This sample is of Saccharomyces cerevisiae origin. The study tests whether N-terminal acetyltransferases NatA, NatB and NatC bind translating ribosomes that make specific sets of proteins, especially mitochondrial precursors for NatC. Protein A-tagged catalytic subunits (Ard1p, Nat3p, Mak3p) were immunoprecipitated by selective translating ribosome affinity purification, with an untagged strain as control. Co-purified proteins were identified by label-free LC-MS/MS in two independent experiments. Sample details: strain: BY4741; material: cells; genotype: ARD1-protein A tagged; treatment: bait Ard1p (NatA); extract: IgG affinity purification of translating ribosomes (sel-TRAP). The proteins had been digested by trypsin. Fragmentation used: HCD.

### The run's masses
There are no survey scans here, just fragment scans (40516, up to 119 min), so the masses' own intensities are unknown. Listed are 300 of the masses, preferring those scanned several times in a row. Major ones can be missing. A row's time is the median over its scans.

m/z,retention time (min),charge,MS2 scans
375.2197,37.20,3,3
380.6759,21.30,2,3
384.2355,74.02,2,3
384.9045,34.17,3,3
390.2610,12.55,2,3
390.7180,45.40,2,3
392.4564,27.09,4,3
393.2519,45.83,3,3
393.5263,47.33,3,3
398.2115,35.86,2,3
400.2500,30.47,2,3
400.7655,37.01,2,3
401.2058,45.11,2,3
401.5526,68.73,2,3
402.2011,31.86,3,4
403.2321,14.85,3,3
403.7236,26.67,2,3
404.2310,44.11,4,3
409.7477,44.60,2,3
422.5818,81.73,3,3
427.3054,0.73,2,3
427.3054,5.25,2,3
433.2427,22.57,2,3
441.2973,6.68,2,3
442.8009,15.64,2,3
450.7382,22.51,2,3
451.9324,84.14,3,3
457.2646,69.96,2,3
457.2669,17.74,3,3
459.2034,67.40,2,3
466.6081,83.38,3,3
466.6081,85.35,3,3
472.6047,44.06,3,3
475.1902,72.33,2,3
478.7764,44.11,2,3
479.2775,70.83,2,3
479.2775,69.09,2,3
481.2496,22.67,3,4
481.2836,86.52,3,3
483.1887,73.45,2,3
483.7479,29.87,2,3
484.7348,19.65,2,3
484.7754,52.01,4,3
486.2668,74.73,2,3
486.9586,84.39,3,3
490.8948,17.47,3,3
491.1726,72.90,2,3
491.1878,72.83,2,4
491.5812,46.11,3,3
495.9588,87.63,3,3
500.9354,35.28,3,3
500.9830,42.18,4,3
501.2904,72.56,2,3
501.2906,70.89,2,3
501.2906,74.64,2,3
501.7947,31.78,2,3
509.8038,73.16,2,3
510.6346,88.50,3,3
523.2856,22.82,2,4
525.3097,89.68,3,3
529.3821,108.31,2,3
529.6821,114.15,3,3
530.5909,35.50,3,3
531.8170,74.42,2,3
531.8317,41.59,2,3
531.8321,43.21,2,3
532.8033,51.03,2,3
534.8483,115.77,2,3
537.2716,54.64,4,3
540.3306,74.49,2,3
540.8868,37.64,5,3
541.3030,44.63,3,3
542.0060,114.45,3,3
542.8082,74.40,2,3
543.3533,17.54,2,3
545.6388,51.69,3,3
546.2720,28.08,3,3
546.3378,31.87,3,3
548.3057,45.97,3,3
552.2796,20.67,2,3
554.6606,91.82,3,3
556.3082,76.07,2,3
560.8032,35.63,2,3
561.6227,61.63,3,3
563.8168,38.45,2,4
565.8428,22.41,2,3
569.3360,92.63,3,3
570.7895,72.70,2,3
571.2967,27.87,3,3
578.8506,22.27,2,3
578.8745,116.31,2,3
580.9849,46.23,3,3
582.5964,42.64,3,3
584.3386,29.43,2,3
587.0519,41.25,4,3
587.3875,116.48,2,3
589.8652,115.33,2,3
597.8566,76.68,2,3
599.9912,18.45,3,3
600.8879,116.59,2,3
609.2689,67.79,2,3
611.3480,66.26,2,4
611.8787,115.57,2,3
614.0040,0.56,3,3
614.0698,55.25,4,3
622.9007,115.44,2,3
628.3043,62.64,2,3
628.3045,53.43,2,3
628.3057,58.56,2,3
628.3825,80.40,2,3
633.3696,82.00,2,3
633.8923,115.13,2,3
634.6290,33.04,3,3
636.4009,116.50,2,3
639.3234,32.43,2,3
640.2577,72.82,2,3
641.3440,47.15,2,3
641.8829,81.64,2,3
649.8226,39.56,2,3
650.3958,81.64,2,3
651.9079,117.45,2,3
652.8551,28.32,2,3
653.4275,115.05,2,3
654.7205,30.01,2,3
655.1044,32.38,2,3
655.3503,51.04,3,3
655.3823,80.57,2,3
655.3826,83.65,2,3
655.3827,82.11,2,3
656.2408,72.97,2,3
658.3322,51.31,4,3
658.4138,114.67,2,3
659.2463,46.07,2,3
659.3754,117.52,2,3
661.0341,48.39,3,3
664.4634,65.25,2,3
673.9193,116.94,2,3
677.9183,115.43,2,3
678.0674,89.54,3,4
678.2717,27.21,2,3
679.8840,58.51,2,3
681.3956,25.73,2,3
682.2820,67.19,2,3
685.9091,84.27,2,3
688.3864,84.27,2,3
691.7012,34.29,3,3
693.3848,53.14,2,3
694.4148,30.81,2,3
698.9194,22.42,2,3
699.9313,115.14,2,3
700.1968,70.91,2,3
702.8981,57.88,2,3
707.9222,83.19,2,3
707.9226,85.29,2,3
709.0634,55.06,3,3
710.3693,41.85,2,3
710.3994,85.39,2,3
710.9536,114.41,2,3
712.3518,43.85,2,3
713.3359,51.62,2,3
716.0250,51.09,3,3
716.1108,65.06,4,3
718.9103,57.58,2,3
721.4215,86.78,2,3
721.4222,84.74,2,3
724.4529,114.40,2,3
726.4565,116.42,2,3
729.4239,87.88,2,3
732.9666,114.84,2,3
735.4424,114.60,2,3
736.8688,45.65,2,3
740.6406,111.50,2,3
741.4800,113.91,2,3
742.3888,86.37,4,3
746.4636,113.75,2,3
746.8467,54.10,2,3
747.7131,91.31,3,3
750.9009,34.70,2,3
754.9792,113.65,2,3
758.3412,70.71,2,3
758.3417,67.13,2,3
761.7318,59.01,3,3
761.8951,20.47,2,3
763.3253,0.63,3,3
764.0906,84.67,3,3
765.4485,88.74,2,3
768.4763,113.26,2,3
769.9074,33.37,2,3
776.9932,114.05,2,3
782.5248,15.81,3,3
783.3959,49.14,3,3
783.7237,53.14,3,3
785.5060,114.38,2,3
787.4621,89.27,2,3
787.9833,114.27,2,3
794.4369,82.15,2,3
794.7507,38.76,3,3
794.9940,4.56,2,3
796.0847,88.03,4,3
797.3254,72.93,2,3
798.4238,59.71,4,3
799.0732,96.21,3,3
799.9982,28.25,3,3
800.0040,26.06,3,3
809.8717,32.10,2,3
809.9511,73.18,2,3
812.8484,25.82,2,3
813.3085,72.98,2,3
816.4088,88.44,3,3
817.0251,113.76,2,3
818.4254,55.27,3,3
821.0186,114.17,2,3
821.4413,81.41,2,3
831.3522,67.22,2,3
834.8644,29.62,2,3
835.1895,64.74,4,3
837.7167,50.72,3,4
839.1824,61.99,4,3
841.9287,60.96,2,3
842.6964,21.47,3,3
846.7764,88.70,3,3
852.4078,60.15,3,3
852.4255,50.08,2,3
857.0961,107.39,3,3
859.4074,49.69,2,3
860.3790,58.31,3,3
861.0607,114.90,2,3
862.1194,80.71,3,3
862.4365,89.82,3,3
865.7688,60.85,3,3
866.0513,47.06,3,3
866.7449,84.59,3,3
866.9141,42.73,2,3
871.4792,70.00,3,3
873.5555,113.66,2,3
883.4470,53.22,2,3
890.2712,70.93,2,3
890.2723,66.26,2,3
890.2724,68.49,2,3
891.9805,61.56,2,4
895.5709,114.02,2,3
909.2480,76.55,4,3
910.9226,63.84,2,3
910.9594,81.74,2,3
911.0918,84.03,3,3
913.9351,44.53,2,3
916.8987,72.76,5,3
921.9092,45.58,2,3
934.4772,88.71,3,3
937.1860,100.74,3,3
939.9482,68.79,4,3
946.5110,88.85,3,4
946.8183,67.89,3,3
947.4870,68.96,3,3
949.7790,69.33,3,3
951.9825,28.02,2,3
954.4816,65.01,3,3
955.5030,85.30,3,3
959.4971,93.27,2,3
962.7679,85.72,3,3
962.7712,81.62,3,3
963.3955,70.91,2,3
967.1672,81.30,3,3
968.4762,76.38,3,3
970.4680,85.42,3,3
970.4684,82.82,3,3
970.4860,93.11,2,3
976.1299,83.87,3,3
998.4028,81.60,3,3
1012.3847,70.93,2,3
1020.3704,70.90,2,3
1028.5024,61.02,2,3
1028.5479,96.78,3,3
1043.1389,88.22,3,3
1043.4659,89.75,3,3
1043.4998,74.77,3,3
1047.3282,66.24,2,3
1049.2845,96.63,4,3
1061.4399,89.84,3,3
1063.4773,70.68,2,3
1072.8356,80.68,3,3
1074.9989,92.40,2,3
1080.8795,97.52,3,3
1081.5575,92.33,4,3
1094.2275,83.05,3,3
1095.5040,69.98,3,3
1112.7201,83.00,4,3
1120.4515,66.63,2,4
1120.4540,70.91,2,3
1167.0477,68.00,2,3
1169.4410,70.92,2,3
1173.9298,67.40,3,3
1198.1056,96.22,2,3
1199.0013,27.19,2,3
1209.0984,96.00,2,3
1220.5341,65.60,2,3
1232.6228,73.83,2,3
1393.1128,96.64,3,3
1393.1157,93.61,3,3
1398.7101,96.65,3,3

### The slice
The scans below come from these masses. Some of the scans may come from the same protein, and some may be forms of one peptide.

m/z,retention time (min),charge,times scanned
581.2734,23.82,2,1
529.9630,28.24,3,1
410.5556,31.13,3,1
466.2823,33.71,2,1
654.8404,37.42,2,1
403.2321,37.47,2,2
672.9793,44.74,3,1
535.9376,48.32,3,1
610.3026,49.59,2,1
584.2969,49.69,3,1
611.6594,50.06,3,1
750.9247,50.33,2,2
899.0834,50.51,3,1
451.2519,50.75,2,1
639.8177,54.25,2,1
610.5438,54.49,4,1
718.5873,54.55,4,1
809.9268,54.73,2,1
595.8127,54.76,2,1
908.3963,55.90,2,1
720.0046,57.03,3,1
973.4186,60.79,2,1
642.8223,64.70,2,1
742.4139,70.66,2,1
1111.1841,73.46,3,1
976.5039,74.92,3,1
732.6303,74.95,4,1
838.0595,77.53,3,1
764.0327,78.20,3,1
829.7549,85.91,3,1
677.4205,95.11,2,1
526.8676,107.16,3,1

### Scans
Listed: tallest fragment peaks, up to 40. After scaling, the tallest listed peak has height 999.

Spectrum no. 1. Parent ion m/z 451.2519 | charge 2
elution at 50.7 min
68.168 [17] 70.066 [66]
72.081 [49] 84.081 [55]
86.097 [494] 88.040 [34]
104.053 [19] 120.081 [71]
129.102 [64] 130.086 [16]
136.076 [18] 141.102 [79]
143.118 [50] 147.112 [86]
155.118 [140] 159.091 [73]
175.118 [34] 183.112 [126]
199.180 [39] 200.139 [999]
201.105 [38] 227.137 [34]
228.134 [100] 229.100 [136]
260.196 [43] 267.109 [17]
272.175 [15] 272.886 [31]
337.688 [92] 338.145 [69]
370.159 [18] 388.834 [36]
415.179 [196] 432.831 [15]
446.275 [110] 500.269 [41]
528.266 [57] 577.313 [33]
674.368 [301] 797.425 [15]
Fragment matches: y1 +K = 147.112, y2 +L = 260.196, y3 +W = 446.275, y4 +M = 577.313, y5 +P = 674.368, y5^2+ = 337.688, b2 +NI = 228.134, y1-H2O = 129.102, y1-NH3 = 130.086, a2 = 200.139, int PM-CO = 201.105, int PM = 229.100, int PMW = 415.179, int IPMW = 528.266, immonium P = 70.066, immonium K-NH3 = 84.081, immonium L/I = 86.097, immonium M = 104.053, immonium W = 159.091
Shortlist:
- NIPMWLK (confidence 99%)

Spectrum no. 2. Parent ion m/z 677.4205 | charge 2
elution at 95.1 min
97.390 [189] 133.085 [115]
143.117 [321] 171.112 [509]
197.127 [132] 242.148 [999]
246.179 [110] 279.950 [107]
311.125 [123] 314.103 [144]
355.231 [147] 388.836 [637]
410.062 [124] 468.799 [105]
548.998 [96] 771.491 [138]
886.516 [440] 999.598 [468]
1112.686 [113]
Fragment matches: y2 +VK = 246.179, y7 = 771.491, y8 +D = 886.516, y9 +I = 999.598, y10 +L = 1112.686, b2 +GL = 171.112, b3 +A = 242.148, b4 +L = 355.231, a2 = 143.117
Shortlist:
- GLALIDLIEGIVK (confidence 99%)

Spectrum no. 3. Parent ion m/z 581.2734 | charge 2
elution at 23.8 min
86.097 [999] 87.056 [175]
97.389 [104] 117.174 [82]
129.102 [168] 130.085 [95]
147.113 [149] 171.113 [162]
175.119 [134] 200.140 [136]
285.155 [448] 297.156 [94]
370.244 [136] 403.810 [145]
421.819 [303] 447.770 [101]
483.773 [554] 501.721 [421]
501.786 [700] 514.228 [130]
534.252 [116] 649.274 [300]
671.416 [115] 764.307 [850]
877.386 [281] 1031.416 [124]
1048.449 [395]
Fragment matches: y1 +R = 175.119, y4 +ETE = 534.252, y5 +D = 649.274, y6 +D = 764.307, y7 +I = 877.386, y9 +GN = 1048.449, b2 +LG = 171.113, b3 +N = 285.155, y9-NH3 = 1031.416, immonium L/I = 86.097, immonium N = 87.056
Shortlist:
- LGNIDDETER (confidence 99%)

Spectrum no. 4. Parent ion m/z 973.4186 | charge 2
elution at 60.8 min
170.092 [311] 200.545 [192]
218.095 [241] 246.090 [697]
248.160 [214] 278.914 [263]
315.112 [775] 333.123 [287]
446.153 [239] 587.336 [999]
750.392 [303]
Fragment matches: y2 +TK = 248.160, y5 +PEI = 587.336, y6 +Y = 750.392, b2 +NM = 246.090, b3 +S = 333.123, b3-H2O = 315.112, b4-H2O = 446.153, a2 = 218.095
Shortlist:
- NMSMMEELN(deam)DYPEITK (confidence 60%)
- NMSMMEELNDYPEITK with an M+1 precursor (confidence 30%)

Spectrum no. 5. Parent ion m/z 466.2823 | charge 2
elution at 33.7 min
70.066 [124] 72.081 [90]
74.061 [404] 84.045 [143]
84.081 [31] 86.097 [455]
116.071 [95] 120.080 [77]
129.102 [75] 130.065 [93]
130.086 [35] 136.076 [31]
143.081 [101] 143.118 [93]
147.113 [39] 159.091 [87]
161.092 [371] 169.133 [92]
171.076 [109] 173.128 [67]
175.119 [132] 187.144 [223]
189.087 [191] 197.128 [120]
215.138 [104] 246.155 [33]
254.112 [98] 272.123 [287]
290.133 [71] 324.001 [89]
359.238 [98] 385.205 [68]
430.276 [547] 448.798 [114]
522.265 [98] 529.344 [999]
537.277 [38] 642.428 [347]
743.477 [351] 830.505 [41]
Fragment matches: y1 +R = 175.119, y2 +A = 246.155, y3 +L = 359.238, y4 +A = 430.276, y5 +V = 529.344, y6 +I = 642.428, y7 +T = 743.477, y8 +S = 830.505, b2 +TS = 189.087, b3 +T = 290.133, b2-H2O = 171.076, b3-H2O = 272.123, b4-H2O = 385.205, a1 = 74.061, a2 = 161.092, int TI-CO = 187.144, int TI-H2O = 197.128, int TI = 215.138, immonium V = 72.081, immonium L/I = 86.097
Shortlist:
- TSTIVALAR (confidence 99%)

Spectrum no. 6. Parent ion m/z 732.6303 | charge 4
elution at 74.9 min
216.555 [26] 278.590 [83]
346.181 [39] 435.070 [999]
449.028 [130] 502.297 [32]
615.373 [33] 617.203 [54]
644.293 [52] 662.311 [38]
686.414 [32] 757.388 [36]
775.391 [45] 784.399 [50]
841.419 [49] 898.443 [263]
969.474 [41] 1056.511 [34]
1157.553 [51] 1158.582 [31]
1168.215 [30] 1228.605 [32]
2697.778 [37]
Fragment matches: y3 +GNR = 346.181, y7 = 784.399, y8 +G = 841.419, y9 +G = 898.443, y10 +A = 969.474, y11 +S = 1056.511, y12 +T = 1157.553, y13 +A = 1228.605, b6 = 662.311, b7 +L = 775.391, b6-H2O = 644.293, b7-H2O = 757.388
Shortlist:
- EFISNALLQQSAAAAAIATSAGGPNNLGNR (confidence 90%)

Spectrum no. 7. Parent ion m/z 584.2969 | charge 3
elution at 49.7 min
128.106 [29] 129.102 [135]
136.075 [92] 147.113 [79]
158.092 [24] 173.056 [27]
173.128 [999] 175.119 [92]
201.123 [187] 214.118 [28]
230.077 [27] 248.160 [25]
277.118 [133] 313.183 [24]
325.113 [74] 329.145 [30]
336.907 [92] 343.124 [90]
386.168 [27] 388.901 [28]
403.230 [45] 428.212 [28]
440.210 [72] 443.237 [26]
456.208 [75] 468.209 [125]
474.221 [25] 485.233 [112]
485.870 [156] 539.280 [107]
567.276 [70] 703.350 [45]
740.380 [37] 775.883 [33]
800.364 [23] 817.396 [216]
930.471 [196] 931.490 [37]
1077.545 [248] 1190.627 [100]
Fragment matches: y1 +R = 175.119, y3 +VE = 403.230, y5 +YH = 703.350, y6 +N = 817.396, y7 +I = 930.471, y8 +F = 1077.545, y8^2+ = 539.280, y9 +L = 1190.627, y13^2+ = 775.883, b2 +TV = 201.123, y1-NH3 = 158.092, y6-NH3 = 800.364, a2 = 173.128, int N(deam)G = 173.056, immonium Y = 136.075
Shortlist:
- TVN(deam)GSTLFINYHVER (confidence 90%)

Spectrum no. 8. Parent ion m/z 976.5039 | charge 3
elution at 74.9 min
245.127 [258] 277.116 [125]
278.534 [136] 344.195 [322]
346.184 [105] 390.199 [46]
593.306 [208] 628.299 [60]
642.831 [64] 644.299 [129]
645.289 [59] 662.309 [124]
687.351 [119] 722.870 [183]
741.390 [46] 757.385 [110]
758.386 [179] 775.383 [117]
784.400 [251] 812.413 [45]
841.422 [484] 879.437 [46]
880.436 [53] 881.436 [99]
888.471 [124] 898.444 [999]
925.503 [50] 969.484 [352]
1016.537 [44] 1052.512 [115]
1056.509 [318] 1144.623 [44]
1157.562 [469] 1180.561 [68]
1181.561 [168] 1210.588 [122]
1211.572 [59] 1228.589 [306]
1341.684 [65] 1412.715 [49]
Same neutral mass as scan 6, in a different charge state and at about the same time. The peaks in common include that scan's y3, y7, y8, y9, y10, y11, y12 and y13.
Fragment matches: y3 +GNR = 346.184, y6 +NNL = 687.351, y7 +P = 784.400, y8 +G = 841.422, y9 +G = 898.444, y10 +A = 969.484, y11 +S = 1056.509, y12 +T = 1157.562, y13 +A = 1228.589, y14 +I = 1341.684, y15 +A = 1412.715, b2 +EF = 277.116, b3 +I = 390.199, b6 +SNA = 662.309, b7 +L = 775.383, b8 +L = 888.471, b9 +Q = 1016.537, y13-H2O = 1210.588, y13-NH3 = 1211.572, b6-H2O = 644.299, b6-NH3 = 645.289, b7-H2O = 757.385
Shortlist:
- EFISNALLQQSAAAAAIATSAGGPNNLGNR (confidence 99%)

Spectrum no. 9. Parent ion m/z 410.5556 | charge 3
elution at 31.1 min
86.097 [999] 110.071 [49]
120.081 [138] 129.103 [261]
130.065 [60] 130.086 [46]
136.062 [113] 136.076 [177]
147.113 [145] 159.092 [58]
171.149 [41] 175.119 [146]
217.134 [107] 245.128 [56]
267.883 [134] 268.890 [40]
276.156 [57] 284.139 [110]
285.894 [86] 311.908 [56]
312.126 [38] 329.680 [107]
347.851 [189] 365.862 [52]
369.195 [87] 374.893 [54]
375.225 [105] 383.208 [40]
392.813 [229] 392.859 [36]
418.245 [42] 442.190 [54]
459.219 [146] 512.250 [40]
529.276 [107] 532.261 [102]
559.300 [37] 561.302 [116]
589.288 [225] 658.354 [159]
Fragment matches: y1 +K = 147.113, y2 +E = 276.156, y3 +V = 375.225, y4 +W = 561.302, y5 +P = 658.354, y5^2+ = 329.680, b4 = 459.219, y1-H2O = 129.103, y1-NH3 = 130.086, b4-NH3 = 442.190, int PW = 284.139, int PWV = 383.208, int PWVE = 512.250, immonium L/I = 86.097, immonium W = 159.092
Shortlist:
- SKENLPWVEK (confidence 99%)

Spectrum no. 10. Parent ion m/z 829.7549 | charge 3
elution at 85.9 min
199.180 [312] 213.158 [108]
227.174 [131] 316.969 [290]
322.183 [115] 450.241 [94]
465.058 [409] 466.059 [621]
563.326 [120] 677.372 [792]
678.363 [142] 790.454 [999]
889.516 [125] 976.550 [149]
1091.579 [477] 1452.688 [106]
Fragment matches: y2 +FR = 322.183, y3 +Q = 450.241, y4 +L = 563.326, y5 +N = 677.372, y6 +L = 790.454, y7 +V = 889.516, y8 +S = 976.550, y9 +D = 1091.579, b2 +LL = 227.174, a2 = 199.180, int VL = 213.158
Shortlist:
- LLGGSTFNSGFDSLDSVLNLQFR (confidence 90%)

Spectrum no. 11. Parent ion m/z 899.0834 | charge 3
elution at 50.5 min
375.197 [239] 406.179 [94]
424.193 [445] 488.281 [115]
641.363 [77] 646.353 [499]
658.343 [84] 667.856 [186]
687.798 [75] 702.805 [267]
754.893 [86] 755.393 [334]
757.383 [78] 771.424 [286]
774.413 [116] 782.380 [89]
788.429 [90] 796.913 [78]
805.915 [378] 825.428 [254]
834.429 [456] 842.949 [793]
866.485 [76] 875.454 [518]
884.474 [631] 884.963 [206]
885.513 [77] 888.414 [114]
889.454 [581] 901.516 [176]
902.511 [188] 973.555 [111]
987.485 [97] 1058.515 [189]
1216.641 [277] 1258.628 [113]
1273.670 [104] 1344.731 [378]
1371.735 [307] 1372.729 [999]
Fragment matches: y3 +NNK = 375.197, y4 +I = 488.281, y6 +GT = 646.353, y7 +Q = 774.413, y8 +T = 875.454, b6 = 658.343, b7 +L = 771.424, y7-NH3 = 757.383, y9-NH3 = 987.485, b8-H2O = 866.485
Shortlist:
- SKAELELLMDDDDDTETQGTINNK (confidence 90%)

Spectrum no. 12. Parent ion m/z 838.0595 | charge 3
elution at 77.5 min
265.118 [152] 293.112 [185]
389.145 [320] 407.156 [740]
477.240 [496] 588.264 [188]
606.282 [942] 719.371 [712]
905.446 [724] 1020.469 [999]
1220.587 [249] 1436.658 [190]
Fragment matches: y4 = 477.240, y5 +E = 606.282, y6 +L = 719.371, y7 +W = 905.446, y8 +D = 1020.469, y10 +SL = 1220.587, y12 +SE = 1436.658, b2 +EY = 293.112, b3 +N = 407.156, b3-H2O = 389.145, a2 = 265.118
Shortlist:
- EYNLPLMSQSESLDWLENSTR (confidence 90%)

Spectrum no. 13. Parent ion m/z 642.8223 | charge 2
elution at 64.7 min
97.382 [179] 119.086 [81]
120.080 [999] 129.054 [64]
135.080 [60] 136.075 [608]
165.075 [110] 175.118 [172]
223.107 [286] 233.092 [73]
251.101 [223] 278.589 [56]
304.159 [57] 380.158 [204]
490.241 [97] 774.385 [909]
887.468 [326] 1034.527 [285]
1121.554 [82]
Fragment matches: y1 +R = 175.118, y2 +E = 304.159, y3 +W = 490.241, y6 +GNI = 774.385, y7 +L = 887.468, y8 +F = 1034.527, y9 +S = 1121.554, b2 +YS = 251.101, b2-H2O = 233.092, b3-H2O = 380.158, a2 = 223.107, immonium F = 120.080, immonium Y = 136.075
Shortlist:
- YSFLGNIWER (confidence 99%)

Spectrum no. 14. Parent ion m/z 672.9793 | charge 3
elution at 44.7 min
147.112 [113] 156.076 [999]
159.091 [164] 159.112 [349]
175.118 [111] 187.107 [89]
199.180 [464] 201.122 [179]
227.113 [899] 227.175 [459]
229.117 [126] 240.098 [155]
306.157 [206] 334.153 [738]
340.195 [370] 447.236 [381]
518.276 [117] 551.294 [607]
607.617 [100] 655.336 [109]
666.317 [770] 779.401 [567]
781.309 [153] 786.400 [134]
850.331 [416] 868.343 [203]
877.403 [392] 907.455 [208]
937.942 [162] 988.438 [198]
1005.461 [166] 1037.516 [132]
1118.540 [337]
Fragment matches: y1 +R = 175.118, y5 = 551.294, y6 +D = 666.317, y7 +L = 779.401, y8 +Q = 907.455, b7 = 781.309, b8 +S = 868.343, b8-H2O = 850.331
Shortlist:
- GHENEDVSLEQLDGGYVR (confidence 90%)

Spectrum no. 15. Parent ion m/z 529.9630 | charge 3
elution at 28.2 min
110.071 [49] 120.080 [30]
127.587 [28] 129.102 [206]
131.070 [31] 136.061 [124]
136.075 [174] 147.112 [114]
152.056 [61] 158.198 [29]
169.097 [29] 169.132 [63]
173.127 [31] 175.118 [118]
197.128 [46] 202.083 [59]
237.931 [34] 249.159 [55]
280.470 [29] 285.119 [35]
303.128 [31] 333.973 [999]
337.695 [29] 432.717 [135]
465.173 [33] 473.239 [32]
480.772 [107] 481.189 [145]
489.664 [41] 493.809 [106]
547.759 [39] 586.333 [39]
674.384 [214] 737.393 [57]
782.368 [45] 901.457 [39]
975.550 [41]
Fragment matches: y1 +K = 147.112, y6 = 674.384, y6^2+ = 337.695, y9 +TSI = 975.550, y11^2+ +PV = 586.333, b2 +SN = 202.083, b3 +T = 303.128, y1-H2O = 129.102, b3-H2O = 285.119
Shortlist:
- SNTIPVTSIPSTNKK with an M+1 precursor (confidence 90%)

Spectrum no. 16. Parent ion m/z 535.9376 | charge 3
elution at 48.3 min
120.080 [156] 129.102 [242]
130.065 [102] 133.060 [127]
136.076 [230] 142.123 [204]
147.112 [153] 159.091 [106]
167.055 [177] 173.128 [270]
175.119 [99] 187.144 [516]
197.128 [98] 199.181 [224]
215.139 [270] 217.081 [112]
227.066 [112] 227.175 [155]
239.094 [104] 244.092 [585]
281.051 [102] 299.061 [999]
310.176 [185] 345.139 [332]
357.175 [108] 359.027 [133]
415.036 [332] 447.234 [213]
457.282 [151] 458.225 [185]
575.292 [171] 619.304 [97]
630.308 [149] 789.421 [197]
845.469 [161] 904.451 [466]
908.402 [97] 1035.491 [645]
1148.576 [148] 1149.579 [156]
Fragment matches: y1 +K = 147.112, y2 +Y = 310.176, y3 +H = 447.234, y4 +Q = 575.292, y6 +TI = 789.421, y7 +D = 904.451, y8 +M = 1035.491, y9 +I = 1148.576, b2 +IT = 215.139, b4 +DQ = 458.225, y1-H2O = 129.102, y10-NH3^2+ = 630.308, b2-H2O = 197.128, a2 = 187.144, int TDQ = 345.139, int DQI = 357.175, immonium Y = 136.076, y9 iso1 = 1149.579
Shortlist:
- ITDQIMDTIQHYK (confidence 99%)

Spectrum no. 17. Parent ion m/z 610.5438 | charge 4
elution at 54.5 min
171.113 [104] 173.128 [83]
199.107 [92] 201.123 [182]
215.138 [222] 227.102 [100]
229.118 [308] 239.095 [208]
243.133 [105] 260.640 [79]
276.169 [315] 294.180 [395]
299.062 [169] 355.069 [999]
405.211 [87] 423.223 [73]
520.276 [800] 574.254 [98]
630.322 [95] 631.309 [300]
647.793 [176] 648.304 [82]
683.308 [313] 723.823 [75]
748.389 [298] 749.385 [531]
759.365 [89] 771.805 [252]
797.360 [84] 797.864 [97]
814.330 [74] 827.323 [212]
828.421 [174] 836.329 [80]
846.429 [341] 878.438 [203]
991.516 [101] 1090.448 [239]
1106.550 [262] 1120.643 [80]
Fragment matches: y2 +FK = 294.180, y3 +E = 423.223, y4 +P = 520.276, y4^2+ = 260.640, y6 +TQ = 749.385, y7 +P = 846.429, b2 +FK = 276.169, b3 +E = 405.211, b9^2+ = 574.254, b10^2+ +F = 647.793, b11^2+ +A = 683.308, b13^2+ +ID = 797.360, y5-H2O = 630.322, y5-NH3 = 631.309, y7-H2O = 828.421, int PT-CO = 171.113, int PT = 199.107, int EV-CO = 201.123, int PE = 227.102, int EV = 229.118, b13^2+ iso1 = 797.864
Shortlist:
- FKEVFEDHDFAIDPTQPEFK (confidence 99%)

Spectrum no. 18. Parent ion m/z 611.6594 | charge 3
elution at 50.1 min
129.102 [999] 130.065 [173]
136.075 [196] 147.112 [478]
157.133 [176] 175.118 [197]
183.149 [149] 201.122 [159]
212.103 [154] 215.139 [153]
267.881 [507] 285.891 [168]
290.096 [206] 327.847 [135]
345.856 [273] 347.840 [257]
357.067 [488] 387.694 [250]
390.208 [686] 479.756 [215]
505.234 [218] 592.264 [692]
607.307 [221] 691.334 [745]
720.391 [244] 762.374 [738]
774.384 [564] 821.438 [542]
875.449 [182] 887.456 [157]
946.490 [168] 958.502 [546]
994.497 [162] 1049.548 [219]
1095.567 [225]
Fragment matches: y1 +R = 175.118, y4 +GAS = 390.208, y5 +N(deam) = 505.234, y6 +S = 592.264, y7 +V = 691.334, y8 +A = 762.374, y9 +L = 875.449, y10 +A = 946.490, b8 = 774.384, b8^2+ = 387.694, b9 +L = 887.456, b10 +A = 958.502, b10^2+ = 479.756, int PN = 212.103
Shortlist:
- HSGPLPNALALAVSN(deam)GASR (confidence 99%)

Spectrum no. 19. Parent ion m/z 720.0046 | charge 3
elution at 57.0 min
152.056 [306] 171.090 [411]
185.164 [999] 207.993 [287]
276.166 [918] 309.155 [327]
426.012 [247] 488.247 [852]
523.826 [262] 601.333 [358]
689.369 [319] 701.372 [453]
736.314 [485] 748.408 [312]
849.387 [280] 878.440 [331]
Fragment matches: y2 +TR = 276.166, y4 +PD = 488.247, y5 +L = 601.333, y6 +F = 748.408
Shortlist:
- GISVNNSDTETYEFLPDTR (confidence 60%)
- anything else (confidence 40%)

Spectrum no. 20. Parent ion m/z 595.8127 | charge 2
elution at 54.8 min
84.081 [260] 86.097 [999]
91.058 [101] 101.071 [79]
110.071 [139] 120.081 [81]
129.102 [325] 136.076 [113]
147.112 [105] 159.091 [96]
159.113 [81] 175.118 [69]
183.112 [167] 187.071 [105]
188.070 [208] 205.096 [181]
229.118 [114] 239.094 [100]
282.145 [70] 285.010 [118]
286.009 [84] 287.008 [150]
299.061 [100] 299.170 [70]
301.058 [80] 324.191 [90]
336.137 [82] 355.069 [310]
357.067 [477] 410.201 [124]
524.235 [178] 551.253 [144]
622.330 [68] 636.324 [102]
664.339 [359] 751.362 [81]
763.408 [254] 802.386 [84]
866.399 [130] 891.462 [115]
Fragment matches: y1 +R = 175.118, y4 +NFD = 551.253, y5 +L = 664.339, y6 +V = 763.408, y7 +Q = 891.462, b2 +EG = 187.071, b3-H2O = 282.145, b4-H2O = 410.201, int GLQ = 299.170, immonium L/I = 86.097, immonium Q = 101.071, immonium F = 120.081
Shortlist:
- EGLQVLNFDR (confidence 99%)

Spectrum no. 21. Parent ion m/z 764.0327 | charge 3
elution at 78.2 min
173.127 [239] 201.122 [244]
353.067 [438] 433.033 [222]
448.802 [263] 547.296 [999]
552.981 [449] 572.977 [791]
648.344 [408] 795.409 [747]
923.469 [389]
Fragment matches: y4 = 547.296, y5 +T = 648.344, y6 +F = 795.409, y8 +GA = 923.469
Shortlist:
- GLDYNFSDEVGGLGAFTPFQR (confidence 60%)
- anything else (confidence 40%)

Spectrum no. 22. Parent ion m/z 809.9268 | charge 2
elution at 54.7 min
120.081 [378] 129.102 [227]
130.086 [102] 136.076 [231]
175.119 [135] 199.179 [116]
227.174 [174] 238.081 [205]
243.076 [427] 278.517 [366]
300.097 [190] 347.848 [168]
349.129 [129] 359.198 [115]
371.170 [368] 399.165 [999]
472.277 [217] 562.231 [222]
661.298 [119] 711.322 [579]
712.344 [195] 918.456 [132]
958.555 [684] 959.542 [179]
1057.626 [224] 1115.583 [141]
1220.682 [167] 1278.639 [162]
Fragment matches: y9 = 958.555, y10 +V = 1057.626, b4 = 562.231, b5 +V = 661.298, y1-H2O = 129.102, y1-NH3 = 130.086, immonium Y = 136.076
Shortlist:
- (ac)-YQNNVLNAILASEK (confidence 55%)
- anything else (confidence 45%)

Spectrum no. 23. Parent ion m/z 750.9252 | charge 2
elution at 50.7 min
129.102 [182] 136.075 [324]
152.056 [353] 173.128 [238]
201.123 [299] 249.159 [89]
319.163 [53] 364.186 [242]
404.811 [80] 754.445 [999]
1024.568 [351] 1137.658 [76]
Fragment matches: y7 = 754.445, y10 +GNV = 1024.568, y11 +L = 1137.658, b2 +TV = 201.123, b3 +Y = 364.186, y1-H2O = 129.102, a2 = 173.128, immonium Y = 136.075
Shortlist:
- TVYLGNVPPNLSVK (confidence 90%)

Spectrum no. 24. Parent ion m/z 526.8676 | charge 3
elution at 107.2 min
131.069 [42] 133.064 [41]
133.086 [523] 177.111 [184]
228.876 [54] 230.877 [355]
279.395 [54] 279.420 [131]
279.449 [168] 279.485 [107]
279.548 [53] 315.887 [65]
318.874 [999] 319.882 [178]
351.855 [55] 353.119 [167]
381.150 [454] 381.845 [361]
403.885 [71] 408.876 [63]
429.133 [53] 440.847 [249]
Fragment matches: no assignments
Shortlist: none found

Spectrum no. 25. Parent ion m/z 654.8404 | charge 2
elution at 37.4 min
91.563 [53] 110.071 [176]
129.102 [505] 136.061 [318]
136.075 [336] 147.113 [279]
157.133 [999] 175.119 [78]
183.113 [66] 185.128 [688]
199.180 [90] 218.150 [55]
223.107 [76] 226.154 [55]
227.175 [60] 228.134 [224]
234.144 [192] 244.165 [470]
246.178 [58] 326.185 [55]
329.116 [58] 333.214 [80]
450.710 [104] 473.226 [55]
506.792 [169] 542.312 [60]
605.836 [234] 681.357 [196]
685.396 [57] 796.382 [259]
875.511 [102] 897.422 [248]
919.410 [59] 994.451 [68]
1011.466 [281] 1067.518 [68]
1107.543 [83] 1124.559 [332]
Fragment matches: y1 +K = 147.113, y2 +S = 234.144, y3 +V = 333.214, y6 +GYQ = 681.357, y7 +D = 796.382, y8 +T = 897.422, y9 +N = 1011.466, y10 +L = 1124.559, b2 +AI = 185.128, y1-H2O = 129.102, y9-NH3 = 994.451, y10-NH3 = 1107.543, a2 = 157.133, int IL-CO = 199.180, int IL = 227.175, int LN = 228.134, immonium Y = 136.075
Shortlist:
- AILNTDGYQVSK (confidence 99%)

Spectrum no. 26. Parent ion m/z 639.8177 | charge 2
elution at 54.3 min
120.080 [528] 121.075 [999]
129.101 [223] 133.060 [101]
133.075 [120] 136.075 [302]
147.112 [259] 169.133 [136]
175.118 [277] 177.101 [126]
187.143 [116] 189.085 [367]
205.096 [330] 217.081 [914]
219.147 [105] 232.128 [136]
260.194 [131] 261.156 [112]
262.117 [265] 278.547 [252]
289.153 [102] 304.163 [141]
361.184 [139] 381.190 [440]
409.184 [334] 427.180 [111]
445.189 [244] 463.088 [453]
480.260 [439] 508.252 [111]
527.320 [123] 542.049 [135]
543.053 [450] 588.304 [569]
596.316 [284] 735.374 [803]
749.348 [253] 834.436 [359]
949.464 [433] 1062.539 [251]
Fragment matches: y1 +R = 175.118, y5 = 588.304, y6 +F = 735.374, y7 +V = 834.436, y8 +D = 949.464, y9 +L = 1062.539, b2 +SE = 217.081, b4 +LD = 445.189, b4-H2O = 427.180, a2 = 189.085, int FG-CO = 177.101, int FG = 205.096, int VFG = 304.163, immonium F = 120.080
Shortlist:
- SELDVFGENIR (confidence 99%)

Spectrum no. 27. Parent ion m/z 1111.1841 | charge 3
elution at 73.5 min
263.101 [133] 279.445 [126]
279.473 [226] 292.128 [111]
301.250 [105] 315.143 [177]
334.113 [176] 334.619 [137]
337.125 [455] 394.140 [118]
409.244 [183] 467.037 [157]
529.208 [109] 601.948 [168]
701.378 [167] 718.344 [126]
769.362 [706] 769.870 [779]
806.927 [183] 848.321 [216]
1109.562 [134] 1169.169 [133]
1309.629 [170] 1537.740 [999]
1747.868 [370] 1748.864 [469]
Fragment matches: y3 +YVK = 409.244, y11 = 1309.629, y13 +PM = 1537.740, y13^2+ = 769.362, y15 +PI = 1747.868, b2 +FD = 263.101, b3 +M = 394.140, b6 +YQY = 848.321, int YQ = 292.128, y13^2+ iso1 = 769.870, y15 iso1 = 1748.864
Shortlist:
- FDMYQYPSTSYSLPIPMSNQQESNLYVK with an M+1 precursor (confidence 90%)

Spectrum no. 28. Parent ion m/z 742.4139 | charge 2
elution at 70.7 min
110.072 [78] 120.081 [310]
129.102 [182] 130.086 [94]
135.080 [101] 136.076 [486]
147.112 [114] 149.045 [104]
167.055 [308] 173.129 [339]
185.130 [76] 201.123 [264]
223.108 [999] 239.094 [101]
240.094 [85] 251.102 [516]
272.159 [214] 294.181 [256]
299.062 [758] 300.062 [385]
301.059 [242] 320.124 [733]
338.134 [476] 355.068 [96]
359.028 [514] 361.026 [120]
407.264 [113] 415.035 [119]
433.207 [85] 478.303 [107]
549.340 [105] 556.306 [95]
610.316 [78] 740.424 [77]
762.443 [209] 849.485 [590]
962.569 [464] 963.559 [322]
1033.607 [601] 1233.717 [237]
Fragment matches: y1 +K = 147.112, y2 +F = 294.181, y3 +I = 407.264, y4 +A = 478.303, y5 +A = 549.340, y7 +NV = 762.443, y8 +S = 849.485, y9 +L = 962.569, y10 +A = 1033.607, y12 +SI = 1233.717, b2 +SY = 251.102, b3 +S = 338.134, y1-H2O = 129.102, y1-NH3 = 130.086, b3-H2O = 320.124, b4-H2O = 433.207, a2 = 223.108, int SI-CO = 173.129, int IA = 185.130, int SI = 201.123, int SIA = 272.159, immonium F = 120.081, immonium Y = 136.076
Shortlist:
- SYSIALSNVAAIFK (confidence 99%)

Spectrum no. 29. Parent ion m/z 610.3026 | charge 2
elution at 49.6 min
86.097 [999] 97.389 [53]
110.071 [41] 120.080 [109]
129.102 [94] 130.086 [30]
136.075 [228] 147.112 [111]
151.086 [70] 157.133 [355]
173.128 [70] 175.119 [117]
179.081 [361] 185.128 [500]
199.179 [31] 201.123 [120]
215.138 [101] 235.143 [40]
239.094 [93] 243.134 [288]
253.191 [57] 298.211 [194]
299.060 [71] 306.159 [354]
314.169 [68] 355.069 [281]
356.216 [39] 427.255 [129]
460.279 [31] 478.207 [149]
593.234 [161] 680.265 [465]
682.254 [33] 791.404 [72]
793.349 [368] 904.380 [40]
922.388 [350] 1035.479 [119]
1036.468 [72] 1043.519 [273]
Fragment matches: y1 +R = 175.119, y2 +M = 306.159, y4 +GD = 478.207, y5 +N(deam) = 593.234, y6 +S = 680.265, y7 +L = 793.349, y8 +E = 922.388, y9 +I = 1035.479, b2 +AL = 185.128, b3 +I = 298.211, b4 +E = 427.255, y8-H2O = 904.380, a2 = 157.133, int LS-CO = 173.128, int LS = 201.123, int IE-CO = 215.138, int IE = 243.134, int LIE = 356.216, immonium L/I = 86.097
Shortlist:
- ALIELSN(deam)GDMR (confidence 99%)

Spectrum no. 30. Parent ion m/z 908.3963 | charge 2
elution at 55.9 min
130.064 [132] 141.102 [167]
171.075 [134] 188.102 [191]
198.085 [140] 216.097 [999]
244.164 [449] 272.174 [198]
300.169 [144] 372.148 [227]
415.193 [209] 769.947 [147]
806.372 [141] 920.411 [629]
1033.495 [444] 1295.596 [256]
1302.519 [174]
Fragment matches: y2 +PK = 244.164, y7 = 806.372, y8 +N = 920.411, y9 +L = 1033.495, y11 +DF = 1295.596, b2 +NT = 216.097, b2-H2O = 198.085, b4-H2O = 372.148, a2 = 188.102
Shortlist:
- NTSSMDFLNSMENTPK (confidence 90%)

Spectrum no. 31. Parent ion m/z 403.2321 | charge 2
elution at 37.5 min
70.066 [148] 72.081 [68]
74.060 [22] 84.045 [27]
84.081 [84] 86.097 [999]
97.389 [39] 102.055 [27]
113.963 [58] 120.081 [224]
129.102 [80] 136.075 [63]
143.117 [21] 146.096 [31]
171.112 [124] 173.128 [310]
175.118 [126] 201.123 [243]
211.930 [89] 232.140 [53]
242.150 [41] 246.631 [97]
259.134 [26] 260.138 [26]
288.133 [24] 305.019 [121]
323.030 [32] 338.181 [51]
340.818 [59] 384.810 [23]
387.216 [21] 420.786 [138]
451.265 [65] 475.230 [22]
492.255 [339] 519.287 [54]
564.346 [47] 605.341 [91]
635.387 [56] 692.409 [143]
Fragment matches: y1 +R = 175.118, y2 +Y = 338.181, y4 +PG = 492.255, y4^2+ = 246.631, y5 +I = 605.341, b2 +SI = 201.123, y4-NH3 = 475.230, a2 = 173.128, immonium P = 70.066, immonium L/I = 86.097, immonium Y = 136.075
Shortlist:
- SIIPGYR (confidence 95%)
Likely also present: IGALLYR (2+, m/z 403.25): b2 = 171.112, b3 = 242.150, y3 = 451.265, y4 = 564.346, y5 = 635.387, y6 = 692.409

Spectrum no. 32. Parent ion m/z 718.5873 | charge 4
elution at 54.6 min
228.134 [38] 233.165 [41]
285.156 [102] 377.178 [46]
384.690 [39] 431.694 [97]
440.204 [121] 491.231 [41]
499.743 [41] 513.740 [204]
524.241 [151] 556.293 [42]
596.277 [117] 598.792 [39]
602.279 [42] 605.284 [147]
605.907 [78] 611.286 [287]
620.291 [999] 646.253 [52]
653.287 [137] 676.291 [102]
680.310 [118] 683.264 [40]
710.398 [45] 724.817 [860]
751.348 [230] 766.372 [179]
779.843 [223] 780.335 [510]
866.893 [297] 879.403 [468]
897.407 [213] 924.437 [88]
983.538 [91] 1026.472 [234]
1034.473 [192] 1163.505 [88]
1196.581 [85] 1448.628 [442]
Fragment matches: y3 +SDR = 377.178, y4 +F = 524.241, y5 +E = 653.287, y6 +I = 766.372, y7 +M = 897.407, y8 +H = 1034.473, y9 +E = 1163.505, y11^2+ +GM = 676.291, y12 +P = 1448.628, y12^2+ = 724.817, y15^2+ +GVQ = 866.893, b6 = 680.310, b7 +A = 751.348, b8 +Q = 879.403, b8^2+ = 440.204, b9 +F = 1026.472, b9^2+ = 513.740, b11 +LG = 1196.581, b11^2+ = 598.792, y13-H2O^2+ = 779.843, y13-NH3^2+ = 780.335, b8-NH3^2+ = 431.694, int VQ = 228.134, int GVQ = 285.156, int PGMEHM = 683.264
Shortlist:
- TQQHNAAQFLGVQPGMEHMIEFSDR (confidence 99%)

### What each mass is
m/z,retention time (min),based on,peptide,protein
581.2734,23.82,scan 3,LGNIDDETER,PIF1
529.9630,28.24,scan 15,SNTIPVTSIPSTNKK with an M+1 precursor,GAL11
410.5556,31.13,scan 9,SKENLPWVEK,RFC3
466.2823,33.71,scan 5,TSTIVALAR,RFC3
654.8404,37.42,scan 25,AILNTDGYQVSK,YGR250C
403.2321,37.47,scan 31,SIIPGYR,NOC3
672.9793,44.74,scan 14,GHENEDVSLEQLDGGYVR,IMP2'
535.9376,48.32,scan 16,ITDQIMDTIQHYK,YGR250C
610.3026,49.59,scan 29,ALIELSN(deam)GDMR,RFC3
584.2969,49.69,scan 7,TVN(deam)GSTLFINYHVER,YGR250C
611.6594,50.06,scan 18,HSGPLPNALALAVSN(deam)GASR,MRN1
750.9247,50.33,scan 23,TVYLGNVPPNLSVK,MRN1
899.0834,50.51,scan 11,SKAELELLMDDDDDTETQGTINNK,ESF1
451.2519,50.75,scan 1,NIPMWLK,VTS1
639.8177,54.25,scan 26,SELDVFGENIR,PSD2
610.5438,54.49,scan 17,FKEVFEDHDFAIDPTQPEFK,ESF1
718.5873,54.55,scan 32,TQQHNAAQFLGVQPGMEHMIEFSDR,MRN1
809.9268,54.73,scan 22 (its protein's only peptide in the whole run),(ac)-YQNNVLNAILASEK (uncertain),"YBR184W, if the peptide is right (rests on one peptide)"
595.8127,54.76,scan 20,EGLQVLNFDR,PIF1
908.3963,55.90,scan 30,NTSSMDFLNSMENTPK,GAL11
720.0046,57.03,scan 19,GISVNNSDTETYEFLPDTR (uncertain),"YGR250C, if the peptide is right"
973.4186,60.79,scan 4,NMSMMEELN(deam)DYPEITK (uncertain),YPP1
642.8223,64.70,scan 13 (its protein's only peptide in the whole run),YSFLGNIWER,TAO3 (rests on one peptide)
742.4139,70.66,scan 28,SYSIALSNVAAIFK,GAL11
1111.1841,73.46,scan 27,FDMYQYPSTSYSLPIPMSNQQESNLYVK with an M+1 precursor,YGR250C
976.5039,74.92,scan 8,EFISNALLQQSAAAAAIATSAGGPNNLGNR,MRN1
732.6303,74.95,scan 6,EFISNALLQQSAAAAAIATSAGGPNNLGNR,MRN1
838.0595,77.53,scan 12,EYNLPLMSQSESLDWLENSTR,YPP1
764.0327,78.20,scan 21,GLDYNFSDEVGGLGAFTPFQR (uncertain),"NUP157, if the peptide is right"
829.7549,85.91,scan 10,LLGGSTFNSGFDSLDSVLNLQFR,YPP1
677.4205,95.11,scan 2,GLALIDLIEGIVK,RFC3
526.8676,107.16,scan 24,unknown,-

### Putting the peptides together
- Scans 2, 5, 9 and 29: 4 peptides of Replication factor C subunit 3 (RFC3, P38629). These scans cover residues 9-18, 60-68, 196-206 and 271-283 of its 340 residues.
- Scans 3 and 20: 2 peptides of ATP-dependent DNA helicase PIF1 (PIF1, P07271). These scans cover residues 433-442 and 739-748 of its 859 residues.
- Scans 4, 10 and 12: 3 peptides of Cargo-transport protein YPP1 (YPP1, P46951). These scans cover residues 28-50, 79-94 and 404-424 of its 817 residues.
- Scans 6, 8, 18, 23 and 32: 4 peptides of RNA-binding protein MRN1 (MRN1, Q08925). These scans cover residues 202-215, 377-431 and 504-522 of its 612 residues.
- Scans 7, 16, 25 and 27: 4 peptides of Uncharacterized RNA-binding protein YGR250C (YGR250C, P53316). These scans cover residues 78-90, 260-274, 518-545 and 616-627 of its 781 residues. Scan 19 may belong here too.
- Scans 11 and 17: 2 peptides of Pre-rRNA-processing protein ESF1 (ESF1, Q06344). These scans cover residues 486-509 and 550-569 of its 628 residues.
- Scans 15, 28 and 30: 3 peptides of Mediator of RNA polymerase II transcription subunit 15 (GAL11, P19659). These scans cover residues 727-742, 767-781 and 955-968 of its 1081 residues.